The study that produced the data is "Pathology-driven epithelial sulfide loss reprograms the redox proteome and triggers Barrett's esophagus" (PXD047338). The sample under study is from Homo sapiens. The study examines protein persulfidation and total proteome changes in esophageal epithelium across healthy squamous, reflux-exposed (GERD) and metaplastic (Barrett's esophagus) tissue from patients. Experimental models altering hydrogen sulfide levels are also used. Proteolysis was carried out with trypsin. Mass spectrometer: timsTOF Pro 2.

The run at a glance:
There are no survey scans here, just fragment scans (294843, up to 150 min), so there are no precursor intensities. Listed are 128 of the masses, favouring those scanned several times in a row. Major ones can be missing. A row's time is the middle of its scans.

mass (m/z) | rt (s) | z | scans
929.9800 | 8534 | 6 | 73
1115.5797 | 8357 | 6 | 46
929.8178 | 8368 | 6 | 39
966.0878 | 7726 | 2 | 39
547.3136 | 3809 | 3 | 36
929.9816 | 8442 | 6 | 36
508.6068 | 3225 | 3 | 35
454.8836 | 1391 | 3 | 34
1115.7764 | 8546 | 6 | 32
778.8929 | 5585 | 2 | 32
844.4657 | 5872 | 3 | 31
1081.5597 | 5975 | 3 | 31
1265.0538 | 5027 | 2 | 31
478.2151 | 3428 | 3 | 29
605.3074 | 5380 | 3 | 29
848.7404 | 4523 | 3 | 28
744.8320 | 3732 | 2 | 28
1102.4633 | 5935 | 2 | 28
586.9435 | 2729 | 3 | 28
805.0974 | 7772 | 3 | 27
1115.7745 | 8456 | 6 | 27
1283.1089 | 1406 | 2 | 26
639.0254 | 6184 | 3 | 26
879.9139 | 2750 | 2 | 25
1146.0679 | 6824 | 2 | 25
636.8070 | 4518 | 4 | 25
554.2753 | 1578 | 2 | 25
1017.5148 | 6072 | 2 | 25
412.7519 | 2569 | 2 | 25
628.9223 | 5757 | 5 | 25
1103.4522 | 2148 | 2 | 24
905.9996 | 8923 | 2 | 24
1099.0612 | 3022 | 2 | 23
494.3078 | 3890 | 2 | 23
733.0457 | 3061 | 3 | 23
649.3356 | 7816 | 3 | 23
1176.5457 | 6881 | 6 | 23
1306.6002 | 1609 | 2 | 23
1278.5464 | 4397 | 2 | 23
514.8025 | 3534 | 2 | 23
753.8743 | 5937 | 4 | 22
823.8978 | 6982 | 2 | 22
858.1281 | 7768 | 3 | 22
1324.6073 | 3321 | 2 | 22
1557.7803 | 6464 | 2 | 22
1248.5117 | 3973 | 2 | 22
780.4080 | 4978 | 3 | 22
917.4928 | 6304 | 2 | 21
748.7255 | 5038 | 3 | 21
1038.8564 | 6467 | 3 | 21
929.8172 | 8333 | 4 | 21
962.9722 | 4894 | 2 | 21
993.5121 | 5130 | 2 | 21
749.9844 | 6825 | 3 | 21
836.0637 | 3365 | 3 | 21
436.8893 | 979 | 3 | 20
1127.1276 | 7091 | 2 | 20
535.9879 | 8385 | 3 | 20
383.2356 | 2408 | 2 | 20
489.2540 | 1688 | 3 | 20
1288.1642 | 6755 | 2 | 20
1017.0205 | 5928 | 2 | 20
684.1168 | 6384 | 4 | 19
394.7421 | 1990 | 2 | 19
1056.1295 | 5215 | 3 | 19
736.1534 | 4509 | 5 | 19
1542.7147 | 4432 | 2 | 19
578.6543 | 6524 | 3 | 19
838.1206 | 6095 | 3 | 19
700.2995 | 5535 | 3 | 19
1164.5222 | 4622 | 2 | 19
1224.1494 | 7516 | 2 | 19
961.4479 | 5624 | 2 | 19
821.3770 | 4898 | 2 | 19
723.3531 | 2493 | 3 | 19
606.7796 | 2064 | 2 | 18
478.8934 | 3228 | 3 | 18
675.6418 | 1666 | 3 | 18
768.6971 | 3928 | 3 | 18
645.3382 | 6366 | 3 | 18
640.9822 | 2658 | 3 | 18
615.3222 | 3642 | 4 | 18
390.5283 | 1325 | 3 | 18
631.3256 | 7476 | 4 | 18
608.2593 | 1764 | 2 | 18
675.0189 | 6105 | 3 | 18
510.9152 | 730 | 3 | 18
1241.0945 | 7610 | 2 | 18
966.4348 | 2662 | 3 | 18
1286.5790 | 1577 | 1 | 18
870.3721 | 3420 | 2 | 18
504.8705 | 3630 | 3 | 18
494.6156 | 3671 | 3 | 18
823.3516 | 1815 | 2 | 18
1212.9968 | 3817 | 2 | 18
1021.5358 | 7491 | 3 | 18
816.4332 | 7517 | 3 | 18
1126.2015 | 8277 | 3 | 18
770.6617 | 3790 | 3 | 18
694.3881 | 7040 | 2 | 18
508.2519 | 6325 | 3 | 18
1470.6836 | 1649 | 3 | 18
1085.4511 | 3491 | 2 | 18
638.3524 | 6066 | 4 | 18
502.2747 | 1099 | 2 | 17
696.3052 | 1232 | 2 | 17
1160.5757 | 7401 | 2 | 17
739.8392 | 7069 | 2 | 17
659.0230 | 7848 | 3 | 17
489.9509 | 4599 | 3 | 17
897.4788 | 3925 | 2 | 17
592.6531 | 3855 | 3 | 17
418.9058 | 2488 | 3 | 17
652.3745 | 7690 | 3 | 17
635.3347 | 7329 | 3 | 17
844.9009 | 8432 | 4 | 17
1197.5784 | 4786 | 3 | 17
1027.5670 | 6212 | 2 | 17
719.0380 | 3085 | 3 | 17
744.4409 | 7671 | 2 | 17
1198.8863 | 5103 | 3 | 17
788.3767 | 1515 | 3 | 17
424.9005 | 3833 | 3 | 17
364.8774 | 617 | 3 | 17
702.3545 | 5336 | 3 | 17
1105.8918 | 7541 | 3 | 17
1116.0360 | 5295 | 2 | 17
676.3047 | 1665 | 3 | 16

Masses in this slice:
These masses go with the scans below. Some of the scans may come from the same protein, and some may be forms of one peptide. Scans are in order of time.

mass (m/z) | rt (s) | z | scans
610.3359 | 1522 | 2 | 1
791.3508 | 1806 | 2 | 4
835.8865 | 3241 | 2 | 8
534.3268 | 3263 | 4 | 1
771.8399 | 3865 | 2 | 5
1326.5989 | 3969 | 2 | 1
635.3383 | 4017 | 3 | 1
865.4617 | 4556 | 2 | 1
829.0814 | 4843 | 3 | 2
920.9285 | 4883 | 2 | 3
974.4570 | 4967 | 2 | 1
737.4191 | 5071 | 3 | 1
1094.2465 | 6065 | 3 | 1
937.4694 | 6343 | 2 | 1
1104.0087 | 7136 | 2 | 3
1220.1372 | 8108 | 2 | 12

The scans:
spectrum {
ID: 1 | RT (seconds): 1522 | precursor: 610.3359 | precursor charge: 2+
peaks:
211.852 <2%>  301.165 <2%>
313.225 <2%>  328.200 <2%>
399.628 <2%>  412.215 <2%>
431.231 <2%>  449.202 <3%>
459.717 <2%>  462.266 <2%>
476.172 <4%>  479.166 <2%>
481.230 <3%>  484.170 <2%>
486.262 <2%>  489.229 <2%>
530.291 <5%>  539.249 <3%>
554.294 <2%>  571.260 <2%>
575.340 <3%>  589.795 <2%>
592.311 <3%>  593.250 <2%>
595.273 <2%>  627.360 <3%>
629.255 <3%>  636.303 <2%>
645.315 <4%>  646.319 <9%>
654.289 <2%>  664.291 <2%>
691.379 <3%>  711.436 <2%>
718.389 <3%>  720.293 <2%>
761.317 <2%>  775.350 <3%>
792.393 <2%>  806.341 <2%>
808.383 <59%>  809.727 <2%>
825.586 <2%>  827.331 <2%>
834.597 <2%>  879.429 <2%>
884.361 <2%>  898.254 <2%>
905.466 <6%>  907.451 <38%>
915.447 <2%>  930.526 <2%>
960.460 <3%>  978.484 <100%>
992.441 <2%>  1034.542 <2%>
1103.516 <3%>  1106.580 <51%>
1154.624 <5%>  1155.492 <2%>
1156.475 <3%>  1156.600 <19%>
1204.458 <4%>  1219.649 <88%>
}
Fragment annotation: 313.23 b3; 412.22 y4-NH3; 449.20 AVYD internal; 462.27 KAVY internal; 481.23 y9-NH3^2+; 530.29 y5; 645.32 y6; 808.38 y7; 905.47 b8; 907.45 y8; 960.46 y9-H2O; 978.48 y9; 1106.58 y10
Candidate sequences:
#1 IKAVYDTNPAK - secure, 99%
From: Glycolipid transfer protein (GLTP, Q9NZD2)

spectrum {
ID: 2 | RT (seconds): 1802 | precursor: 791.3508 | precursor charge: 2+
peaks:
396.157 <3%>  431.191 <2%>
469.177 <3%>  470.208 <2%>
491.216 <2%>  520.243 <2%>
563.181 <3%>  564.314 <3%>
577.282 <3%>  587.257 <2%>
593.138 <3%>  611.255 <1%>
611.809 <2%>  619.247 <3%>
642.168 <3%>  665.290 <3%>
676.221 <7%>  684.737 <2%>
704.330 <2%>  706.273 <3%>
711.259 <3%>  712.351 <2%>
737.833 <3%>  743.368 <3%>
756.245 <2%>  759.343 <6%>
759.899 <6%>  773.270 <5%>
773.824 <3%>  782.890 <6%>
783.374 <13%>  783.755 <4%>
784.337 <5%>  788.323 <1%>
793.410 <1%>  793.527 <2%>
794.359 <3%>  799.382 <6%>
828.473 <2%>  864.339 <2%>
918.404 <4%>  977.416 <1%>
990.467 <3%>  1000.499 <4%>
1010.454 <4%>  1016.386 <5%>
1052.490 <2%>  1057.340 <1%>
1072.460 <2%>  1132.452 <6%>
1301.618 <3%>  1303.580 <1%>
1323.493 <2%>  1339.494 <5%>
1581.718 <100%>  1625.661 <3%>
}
Fragment annotation: no assignments
Candidate sequences: unidentified

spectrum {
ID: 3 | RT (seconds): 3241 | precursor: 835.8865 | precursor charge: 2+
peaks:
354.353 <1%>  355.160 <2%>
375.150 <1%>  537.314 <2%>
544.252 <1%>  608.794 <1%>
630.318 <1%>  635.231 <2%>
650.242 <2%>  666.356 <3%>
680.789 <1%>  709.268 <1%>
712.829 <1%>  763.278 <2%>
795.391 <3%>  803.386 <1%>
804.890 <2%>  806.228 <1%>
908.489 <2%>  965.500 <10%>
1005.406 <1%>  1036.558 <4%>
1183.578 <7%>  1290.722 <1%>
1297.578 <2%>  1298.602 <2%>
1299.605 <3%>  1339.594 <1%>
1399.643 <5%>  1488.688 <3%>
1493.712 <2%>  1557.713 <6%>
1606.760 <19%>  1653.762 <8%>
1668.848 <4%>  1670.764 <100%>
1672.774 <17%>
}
Fragment annotation: 355.16 b4-H2O; 375.15 ASTD internal; 537.31 y4; 635.23 b6; 666.36 y5; 763.28 b8; 795.39 y6; 908.49 y7; 965.50 y8; 1005.41 b10; 1036.56 y9; 1183.58 y10; 1298.60 y11; 1299.61 y11 isotope; 1399.64 y12; 1493.71 y14-CH4SO; 1557.71 y14; 1670.76 precursor
Candidate sequences:
#1 [+42.0106]-AASTDM[+15.9949]AGLEESFRK - secure, 99%
From: Tubulin polymerization-promoting protein family member 3 (TPPP3, Q9BW30)

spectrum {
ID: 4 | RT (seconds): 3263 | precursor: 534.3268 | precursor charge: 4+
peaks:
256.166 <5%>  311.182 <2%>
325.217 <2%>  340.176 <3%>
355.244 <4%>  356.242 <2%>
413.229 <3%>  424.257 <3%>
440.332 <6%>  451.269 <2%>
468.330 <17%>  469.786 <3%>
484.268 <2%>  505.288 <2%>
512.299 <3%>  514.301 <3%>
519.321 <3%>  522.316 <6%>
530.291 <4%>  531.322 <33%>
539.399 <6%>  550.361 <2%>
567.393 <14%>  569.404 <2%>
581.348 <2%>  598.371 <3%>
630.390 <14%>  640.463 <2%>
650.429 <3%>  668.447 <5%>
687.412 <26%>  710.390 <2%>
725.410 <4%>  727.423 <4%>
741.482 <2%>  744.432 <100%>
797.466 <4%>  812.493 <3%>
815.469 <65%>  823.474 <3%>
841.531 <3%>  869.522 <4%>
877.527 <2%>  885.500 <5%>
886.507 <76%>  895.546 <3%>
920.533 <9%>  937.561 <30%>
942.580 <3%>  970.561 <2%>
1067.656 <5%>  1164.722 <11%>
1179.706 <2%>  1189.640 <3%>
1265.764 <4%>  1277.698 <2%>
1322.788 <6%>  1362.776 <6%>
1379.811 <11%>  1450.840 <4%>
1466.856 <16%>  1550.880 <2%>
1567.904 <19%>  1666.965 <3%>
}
Fragment annotation: 355.24 b3; 440.33 a4; 468.33 b4; 539.40 a5; 567.39 b5; 581.35 y5-NH3; 598.37 y5; 650.43 b6-H2O; 668.45 b6; 710.39 y6-NH3; 725.41 y14-NH3^2+; 727.42 y6; 812.49 b8; 823.47 y7-NH3; 841.53 a9; 869.52 b9; 920.53 y8-NH3; 937.56 y8; 942.58 a10; 970.56 b10; 1164.72 y10; 1179.71 b12-H2O; 1265.76 y11; 1322.79 y12; 1362.78 y13-NH3; 1379.81 y13; 1466.86 y14; 1550.88 y15-NH3; 1567.90 y15; 1666.97 y16
Candidate sequences:
#1 RVVLVTSGGTKVPLEARPVR - secure, 99%
From: Phosphopantothenate--cysteine ligase (PPCS, Q9HAB8)

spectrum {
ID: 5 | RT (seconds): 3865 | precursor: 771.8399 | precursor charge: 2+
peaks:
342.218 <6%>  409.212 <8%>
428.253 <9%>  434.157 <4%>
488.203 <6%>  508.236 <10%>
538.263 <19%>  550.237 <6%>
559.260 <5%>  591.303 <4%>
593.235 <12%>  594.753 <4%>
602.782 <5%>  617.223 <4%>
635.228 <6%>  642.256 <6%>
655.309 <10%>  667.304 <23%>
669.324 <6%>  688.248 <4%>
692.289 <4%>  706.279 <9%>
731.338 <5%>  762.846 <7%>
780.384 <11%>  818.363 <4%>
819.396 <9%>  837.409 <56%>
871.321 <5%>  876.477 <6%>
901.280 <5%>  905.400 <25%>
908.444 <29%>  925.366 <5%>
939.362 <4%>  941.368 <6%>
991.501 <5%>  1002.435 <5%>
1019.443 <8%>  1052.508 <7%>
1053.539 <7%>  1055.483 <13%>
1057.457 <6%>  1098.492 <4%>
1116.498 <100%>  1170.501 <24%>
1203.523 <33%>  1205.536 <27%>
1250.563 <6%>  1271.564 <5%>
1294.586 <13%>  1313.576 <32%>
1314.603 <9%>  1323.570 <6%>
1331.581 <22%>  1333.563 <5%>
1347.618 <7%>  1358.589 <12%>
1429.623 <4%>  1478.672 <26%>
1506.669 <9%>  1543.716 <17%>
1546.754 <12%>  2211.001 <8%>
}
Against scan 3, this peptide measures about 128.09 Da lighter. Shared peaks include scan 3's b6. Shifted by that mass: scan 3's y4 to 409.21 (y3 here), y5 to 538.26 (y4 here), y6 to 667.30 (y5 here), y7 to 780.38 (y6 here), y8 to 837.41 (y7 here).
Fragment annotation: 409.21 y3; 488.20 b5; 538.26 y4; 617.22 b6-H2O; 635.23 b6; 667.30 y5; 688.25 b7-H2O; 706.28 b7; 762.85 precursor-H2O^2+; 780.38 y6; 819.40 y7-H2O; 837.41 y7; 908.44 y8; 1055.48 y9; 1170.50 y10; 1271.56 y11; 1294.59 y12-CH4SO; 1358.59 y12; 1429.62 y13
Candidate sequences:
#1 [+42.0106]-AASTDM[+15.9949]AGLEESFR - secure, 99%
From: Tubulin polymerization-promoting protein family member 3 (TPPP3, Q9BW30)

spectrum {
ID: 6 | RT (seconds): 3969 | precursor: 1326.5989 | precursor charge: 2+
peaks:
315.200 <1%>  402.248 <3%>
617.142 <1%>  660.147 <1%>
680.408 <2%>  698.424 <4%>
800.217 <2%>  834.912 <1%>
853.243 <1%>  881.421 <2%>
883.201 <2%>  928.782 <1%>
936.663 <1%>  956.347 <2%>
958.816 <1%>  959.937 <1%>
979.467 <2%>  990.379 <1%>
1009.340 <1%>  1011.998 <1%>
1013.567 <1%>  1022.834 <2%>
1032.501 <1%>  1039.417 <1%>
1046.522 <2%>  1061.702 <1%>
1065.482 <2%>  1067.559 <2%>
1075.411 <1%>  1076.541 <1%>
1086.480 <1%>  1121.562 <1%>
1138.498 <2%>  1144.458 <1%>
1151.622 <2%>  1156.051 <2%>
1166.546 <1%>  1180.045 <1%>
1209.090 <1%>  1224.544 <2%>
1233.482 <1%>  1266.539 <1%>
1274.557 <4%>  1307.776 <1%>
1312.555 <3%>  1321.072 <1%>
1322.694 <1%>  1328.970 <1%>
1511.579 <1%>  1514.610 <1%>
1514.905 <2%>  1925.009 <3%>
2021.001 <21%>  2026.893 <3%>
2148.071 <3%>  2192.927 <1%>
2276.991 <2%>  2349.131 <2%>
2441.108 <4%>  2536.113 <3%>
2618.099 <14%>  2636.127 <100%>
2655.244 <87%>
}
Fragment annotation: no assignments
Candidate sequences: no peptide assigned

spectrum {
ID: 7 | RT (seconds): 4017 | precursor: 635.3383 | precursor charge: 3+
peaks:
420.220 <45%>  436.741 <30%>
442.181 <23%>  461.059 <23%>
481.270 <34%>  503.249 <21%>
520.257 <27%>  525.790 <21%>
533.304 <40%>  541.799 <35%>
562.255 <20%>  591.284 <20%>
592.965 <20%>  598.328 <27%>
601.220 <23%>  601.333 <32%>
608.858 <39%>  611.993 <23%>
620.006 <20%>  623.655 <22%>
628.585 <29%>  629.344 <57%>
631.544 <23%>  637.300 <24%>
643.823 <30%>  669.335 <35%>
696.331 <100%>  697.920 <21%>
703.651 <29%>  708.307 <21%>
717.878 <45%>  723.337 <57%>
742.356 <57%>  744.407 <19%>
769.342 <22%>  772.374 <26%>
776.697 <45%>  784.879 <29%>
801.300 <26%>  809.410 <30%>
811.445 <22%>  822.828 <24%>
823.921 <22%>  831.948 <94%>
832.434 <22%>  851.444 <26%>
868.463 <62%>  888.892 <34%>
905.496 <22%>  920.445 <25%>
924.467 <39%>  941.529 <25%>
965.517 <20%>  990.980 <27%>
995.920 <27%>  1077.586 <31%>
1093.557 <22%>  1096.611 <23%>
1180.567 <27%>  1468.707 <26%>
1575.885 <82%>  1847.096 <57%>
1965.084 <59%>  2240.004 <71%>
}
Fragment annotation: 420.22 y4; 533.30 y5; 629.34 precursor-H2O^3+; 696.33 y6; 809.41 y7; 811.45 b8; 831.95 y16^2+; 851.44 b9-NH3; 868.46 b9; 1077.59 b11-H2O; 1093.56 y10
Candidate sequences:
#1 QISRPSAAGINLM[+31.9898]IGSTR - uncertain, 40%
#2 anything else - uncertain, 60%
From: ATP-dependent RNA helicase A (DHX9, Q08211), if the peptide is right

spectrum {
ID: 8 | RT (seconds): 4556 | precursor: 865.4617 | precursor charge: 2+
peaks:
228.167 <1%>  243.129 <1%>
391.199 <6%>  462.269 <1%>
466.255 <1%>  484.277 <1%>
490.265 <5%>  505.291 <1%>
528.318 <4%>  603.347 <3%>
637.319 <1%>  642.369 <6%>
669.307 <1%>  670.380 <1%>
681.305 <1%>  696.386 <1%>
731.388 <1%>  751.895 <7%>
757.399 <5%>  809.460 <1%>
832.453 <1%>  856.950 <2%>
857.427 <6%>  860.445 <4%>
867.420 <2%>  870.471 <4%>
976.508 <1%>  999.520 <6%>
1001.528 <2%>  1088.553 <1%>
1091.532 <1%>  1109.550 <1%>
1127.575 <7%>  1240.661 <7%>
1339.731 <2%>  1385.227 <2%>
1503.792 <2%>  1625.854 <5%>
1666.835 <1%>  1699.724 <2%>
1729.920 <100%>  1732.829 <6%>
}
Fragment annotation: 391.20 b3; 462.27 a4; 484.28 LQEL internal; 490.27 b4; 528.32 y5; 603.35 b5; 642.37 y6; 670.38 y12^2+; 751.90 y13^2+; 757.40 y7; 832.45 a7; 856.95 precursor-NH3^2+; 860.45 b7; 870.47 y8; 999.52 y9; 1088.55 b9; 1109.55 y10-H2O; 1127.58 y10; 1240.66 y11; 1339.73 y12; 1729.92 precursor
Candidate sequences:
#1 NIYVLQELDNPGAKR - secure, 99%
From: X-ray repair cross-complementing protein 6 (XRCC6, P12956)

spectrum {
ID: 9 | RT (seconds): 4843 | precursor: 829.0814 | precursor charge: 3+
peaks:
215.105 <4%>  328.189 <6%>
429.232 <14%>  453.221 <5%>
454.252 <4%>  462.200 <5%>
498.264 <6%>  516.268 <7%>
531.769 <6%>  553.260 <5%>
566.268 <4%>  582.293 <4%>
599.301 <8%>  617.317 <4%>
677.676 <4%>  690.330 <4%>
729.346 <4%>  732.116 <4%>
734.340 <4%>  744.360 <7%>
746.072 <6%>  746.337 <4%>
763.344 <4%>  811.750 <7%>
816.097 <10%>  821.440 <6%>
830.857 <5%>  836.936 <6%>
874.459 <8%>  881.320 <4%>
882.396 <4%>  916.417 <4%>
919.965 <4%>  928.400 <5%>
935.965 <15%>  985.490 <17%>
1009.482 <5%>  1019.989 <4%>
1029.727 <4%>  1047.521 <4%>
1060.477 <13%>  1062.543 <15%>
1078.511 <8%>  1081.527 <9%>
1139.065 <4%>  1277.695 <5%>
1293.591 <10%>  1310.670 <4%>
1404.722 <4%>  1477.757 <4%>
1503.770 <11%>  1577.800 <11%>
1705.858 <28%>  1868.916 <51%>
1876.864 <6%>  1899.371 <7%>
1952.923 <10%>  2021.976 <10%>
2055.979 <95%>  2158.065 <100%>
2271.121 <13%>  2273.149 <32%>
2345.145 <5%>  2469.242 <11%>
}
Fragment annotation: 215.11 b2; 328.19 b3; 429.23 b4; 498.26 b5-H2O; 516.27 b5; 531.77 y10^2+; 599.30 b6-H2O; 617.32 b6; 874.46 y8; 985.49 y19^2+; 1009.48 b10; 1019.99 y20-H2O^2+; 1062.54 y10; 1577.80 y15; 1705.86 y17; 1868.92 y18; 1952.92 y19-NH3; 2158.07 y21; 2271.12 y22
Candidate sequences:
#1 DVLTSTYGATAETLSTSTTTHVTK - probable, 90%
From: Band 4.1-like protein 1 (EPB41L1, Q9H4G0)

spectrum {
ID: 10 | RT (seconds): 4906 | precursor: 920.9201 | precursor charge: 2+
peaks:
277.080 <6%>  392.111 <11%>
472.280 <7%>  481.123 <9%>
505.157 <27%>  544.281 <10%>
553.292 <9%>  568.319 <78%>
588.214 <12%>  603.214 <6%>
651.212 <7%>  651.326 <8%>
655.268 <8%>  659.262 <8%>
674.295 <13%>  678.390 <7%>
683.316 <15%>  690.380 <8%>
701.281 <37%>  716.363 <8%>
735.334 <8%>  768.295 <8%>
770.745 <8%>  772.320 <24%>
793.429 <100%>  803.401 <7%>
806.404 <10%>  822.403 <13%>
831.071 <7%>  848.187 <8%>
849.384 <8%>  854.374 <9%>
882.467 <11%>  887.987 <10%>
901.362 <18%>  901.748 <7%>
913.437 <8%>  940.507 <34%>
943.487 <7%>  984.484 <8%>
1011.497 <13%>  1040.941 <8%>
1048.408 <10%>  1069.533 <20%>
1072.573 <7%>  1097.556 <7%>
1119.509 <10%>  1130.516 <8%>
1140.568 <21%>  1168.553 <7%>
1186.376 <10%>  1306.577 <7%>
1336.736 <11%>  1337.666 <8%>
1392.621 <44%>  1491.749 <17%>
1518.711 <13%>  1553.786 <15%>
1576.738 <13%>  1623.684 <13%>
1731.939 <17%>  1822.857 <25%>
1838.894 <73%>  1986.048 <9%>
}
Fragment annotation: 392.11 EM[+15.9949]D internal; 505.16 b4; 568.32 y6; 701.28 b6; 772.32 b7; 793.43 y8; 901.36 b8; 940.51 y9; 1069.53 y10; 1140.57 y11
Candidate sequences:
#1 [+42.0106]-AEM[+15.9949]DPVAEFPQPPGAAR - probable, 90%
From: Phosphopantothenate--cysteine ligase (PPCS, Q9HAB8)

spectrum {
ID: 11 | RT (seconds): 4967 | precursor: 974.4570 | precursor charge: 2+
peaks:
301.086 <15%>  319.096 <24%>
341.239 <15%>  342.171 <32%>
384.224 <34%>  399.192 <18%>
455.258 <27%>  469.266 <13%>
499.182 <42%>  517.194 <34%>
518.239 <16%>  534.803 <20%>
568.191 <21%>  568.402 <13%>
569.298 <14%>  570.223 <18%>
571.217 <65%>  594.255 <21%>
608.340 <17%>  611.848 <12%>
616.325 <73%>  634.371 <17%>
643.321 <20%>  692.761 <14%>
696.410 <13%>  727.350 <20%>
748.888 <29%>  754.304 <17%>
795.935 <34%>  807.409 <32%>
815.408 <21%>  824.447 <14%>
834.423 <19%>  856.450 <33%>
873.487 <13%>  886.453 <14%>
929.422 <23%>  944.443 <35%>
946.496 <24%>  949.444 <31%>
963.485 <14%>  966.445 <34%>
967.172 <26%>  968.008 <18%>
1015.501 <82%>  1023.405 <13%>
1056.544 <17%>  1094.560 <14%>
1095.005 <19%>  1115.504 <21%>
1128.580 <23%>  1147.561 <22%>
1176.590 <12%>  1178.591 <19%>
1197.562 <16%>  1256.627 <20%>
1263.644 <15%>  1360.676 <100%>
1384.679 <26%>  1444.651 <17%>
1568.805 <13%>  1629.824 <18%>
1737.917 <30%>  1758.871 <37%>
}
Fragment annotation: 301.09 b2-H2O; 319.10 b2; 499.18 b4-H2O; 517.19 b4; 570.22 b5-H2O; 754.30 b7-H2O; 815.41 y15^2+; 944.44 y8-H2O; 1115.50 b10; 1176.59 y10; 1263.64 y11; 1360.68 y12; 1629.82 y15; 1758.87 y16
Candidate sequences:
#1 [+42.0106]-M[+15.9949]EPTAPSLTEEDLTEVK - probable, 90%
From: B-cell lymphoma/leukemia 10 (BCL10, O95999)

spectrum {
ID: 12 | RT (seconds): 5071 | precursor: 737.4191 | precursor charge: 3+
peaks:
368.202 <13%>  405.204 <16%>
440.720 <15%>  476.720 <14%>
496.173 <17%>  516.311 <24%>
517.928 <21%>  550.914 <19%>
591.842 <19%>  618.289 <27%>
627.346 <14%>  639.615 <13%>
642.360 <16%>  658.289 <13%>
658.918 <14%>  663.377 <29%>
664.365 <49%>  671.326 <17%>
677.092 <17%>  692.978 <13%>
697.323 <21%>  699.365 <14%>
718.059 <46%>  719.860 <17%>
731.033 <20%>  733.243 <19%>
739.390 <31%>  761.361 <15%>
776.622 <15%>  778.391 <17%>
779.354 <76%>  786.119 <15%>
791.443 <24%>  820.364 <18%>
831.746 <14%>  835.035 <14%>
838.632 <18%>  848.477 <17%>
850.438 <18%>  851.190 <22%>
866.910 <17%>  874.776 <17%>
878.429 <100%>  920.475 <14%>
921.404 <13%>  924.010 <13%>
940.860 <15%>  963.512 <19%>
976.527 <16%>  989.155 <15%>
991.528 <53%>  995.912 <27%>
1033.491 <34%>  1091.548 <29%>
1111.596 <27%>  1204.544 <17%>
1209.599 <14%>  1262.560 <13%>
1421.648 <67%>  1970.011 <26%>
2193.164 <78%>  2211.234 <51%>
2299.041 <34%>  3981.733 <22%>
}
Fragment annotation: 1111.60 b9
Candidate sequences:
#1 KALEIYQHQVVVANILESR - uncertain, 60%
#2 anything else - uncertain, 40%
From: Phosphopantothenate--cysteine ligase (PPCS, Q9HAB8), if the peptide is right

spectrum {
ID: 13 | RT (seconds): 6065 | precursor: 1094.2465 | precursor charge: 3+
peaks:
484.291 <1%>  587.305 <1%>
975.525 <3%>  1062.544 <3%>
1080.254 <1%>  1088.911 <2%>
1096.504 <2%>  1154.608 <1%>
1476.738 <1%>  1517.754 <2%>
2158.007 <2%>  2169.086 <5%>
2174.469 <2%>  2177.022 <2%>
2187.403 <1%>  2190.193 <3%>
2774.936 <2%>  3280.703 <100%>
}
Fragment annotation: 484.29 y4; 975.53 y9; 1062.54 y10; 1476.74 y14; 3280.70 precursor
Candidate sequences:
#1 SLSPIIGKDVLTSTYGATAETLSTSTTTHVTK - uncertain, 60%
#2 anything else - uncertain, 40%
From: Band 4.1-like protein 1 (EPB41L1, Q9H4G0), if the peptide is right

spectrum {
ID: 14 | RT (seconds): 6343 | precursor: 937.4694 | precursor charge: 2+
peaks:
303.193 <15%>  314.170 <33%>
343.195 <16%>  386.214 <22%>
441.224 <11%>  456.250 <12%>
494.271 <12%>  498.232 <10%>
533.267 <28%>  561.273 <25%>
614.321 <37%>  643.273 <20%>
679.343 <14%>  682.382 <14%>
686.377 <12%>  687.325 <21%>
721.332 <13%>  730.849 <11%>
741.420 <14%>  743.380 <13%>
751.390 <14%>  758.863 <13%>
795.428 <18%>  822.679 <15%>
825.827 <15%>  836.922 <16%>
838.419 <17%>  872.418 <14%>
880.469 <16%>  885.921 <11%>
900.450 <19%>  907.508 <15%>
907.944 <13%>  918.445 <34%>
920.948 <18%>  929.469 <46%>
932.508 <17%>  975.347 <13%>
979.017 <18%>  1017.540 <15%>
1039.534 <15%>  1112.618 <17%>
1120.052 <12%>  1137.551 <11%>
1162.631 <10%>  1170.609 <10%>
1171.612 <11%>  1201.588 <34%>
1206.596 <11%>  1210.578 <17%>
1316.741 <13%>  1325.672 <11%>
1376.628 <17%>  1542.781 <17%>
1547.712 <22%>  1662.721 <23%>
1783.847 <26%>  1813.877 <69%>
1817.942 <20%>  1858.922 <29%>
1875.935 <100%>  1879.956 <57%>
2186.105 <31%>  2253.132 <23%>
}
Fragment annotation: no assignments
Candidate sequences: unknown

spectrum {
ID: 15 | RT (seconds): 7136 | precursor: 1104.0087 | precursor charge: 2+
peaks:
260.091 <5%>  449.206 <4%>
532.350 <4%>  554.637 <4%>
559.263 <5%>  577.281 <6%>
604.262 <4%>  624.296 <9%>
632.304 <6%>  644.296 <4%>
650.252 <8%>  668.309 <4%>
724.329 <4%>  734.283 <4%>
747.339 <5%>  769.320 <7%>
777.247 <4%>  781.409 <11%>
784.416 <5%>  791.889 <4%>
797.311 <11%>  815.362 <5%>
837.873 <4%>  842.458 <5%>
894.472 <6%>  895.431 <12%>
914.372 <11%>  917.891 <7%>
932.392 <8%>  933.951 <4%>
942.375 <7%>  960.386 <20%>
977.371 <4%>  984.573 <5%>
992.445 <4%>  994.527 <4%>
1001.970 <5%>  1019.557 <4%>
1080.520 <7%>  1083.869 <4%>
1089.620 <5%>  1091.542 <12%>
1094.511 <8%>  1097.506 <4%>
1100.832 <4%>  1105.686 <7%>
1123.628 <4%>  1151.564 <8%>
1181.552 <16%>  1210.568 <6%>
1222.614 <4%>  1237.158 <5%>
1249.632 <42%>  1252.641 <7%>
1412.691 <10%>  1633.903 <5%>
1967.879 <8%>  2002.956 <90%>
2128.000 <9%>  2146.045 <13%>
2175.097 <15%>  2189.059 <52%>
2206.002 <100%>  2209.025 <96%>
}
Fragment annotation: no assignments
Candidate sequences: none found

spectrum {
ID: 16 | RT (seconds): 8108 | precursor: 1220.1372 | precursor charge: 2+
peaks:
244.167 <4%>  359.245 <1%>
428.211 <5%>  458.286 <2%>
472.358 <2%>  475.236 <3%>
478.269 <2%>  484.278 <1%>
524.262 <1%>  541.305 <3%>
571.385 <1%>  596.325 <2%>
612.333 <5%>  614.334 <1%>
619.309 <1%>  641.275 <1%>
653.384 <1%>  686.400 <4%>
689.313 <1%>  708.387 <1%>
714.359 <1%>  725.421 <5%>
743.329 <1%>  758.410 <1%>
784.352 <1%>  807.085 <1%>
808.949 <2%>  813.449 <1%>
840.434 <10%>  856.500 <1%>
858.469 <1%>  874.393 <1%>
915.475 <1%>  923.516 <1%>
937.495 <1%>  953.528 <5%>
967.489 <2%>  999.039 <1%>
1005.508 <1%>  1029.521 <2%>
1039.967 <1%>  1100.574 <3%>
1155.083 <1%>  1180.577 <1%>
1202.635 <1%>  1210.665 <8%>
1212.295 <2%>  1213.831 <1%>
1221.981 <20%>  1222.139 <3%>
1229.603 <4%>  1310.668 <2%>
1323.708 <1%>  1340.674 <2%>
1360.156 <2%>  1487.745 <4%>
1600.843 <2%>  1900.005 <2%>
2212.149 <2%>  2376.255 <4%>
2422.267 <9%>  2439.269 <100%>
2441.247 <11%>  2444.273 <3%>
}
Fragment annotation: 244.17 y2; 428.21 b4; 524.26 b5-NH3; 541.31 b5; 571.39 y5; 612.33 b6; 686.40 y6; 708.39 b7-NH3; 725.42 b7; 840.43 b8; 856.50 y8; 953.53 b9; 1100.57 b10; 1210.67 y11; 1229.60 b11; 2212.15 y20; 2439.27 precursor
Candidate sequences:
#1 NLEALALDLM[+15.9949]EPEQAVDLTLPK - secure, 99%
From: X-ray repair cross-complementing protein 6 (XRCC6, P12956)

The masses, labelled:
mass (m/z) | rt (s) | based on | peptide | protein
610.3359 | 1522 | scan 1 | IKAVYDTNPAK | GLTP
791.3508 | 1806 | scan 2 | unlabelled | -
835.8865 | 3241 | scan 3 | [+42.0106]-AASTDM[+15.9949]AGLEESFRK | TPPP3
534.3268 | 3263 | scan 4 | RVVLVTSGGTKVPLEARPVR | PPCS
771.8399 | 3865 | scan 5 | [+42.0106]-AASTDM[+15.9949]AGLEESFR | TPPP3
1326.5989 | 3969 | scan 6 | unlabelled | -
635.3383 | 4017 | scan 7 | QISRPSAAGINLM[+31.9898]IGSTR (only a guess) | DHX9, if the peptide is right
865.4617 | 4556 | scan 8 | NIYVLQELDNPGAKR | XRCC6
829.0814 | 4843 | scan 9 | DVLTSTYGATAETLSTSTTTHVTK | EPB41L1
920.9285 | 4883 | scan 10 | [+42.0106]-AEM[+15.9949]DPVAEFPQPPGAAR | PPCS
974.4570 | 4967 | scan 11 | [+42.0106]-M[+15.9949]EPTAPSLTEEDLTEVK | BCL10
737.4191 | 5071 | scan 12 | KALEIYQHQVVVANILESR (uncertain) | PPCS, if the peptide is right
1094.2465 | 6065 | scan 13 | SLSPIIGKDVLTSTYGATAETLSTSTTTHVTK (uncertain) | EPB41L1, if the peptide is right
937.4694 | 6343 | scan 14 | unlabelled | -
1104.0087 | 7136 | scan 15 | unlabelled | -
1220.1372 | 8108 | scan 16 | NLEALALDLM[+15.9949]EPEQAVDLTLPK | XRCC6

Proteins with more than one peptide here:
- Scans 3 and 5: 2 peptides of Tubulin polymerization-promoting protein family member 3 (TPPP3, Q9BW30). These scans cover residues 2-16 of its 176 residues.
- Scans 4 and 10: 2 peptides of Phosphopantothenate--cysteine ligase (PPCS, Q9HAB8). These scans cover residues 2-18 and 36-55 of its 311 residues. Scan 12 may belong here too.
- Scans 8 and 16: 2 peptides of X-ray repair cross-complementing protein 6 (XRCC6, P12956). These scans cover residues 101-115 and 489-510 of its 609 residues.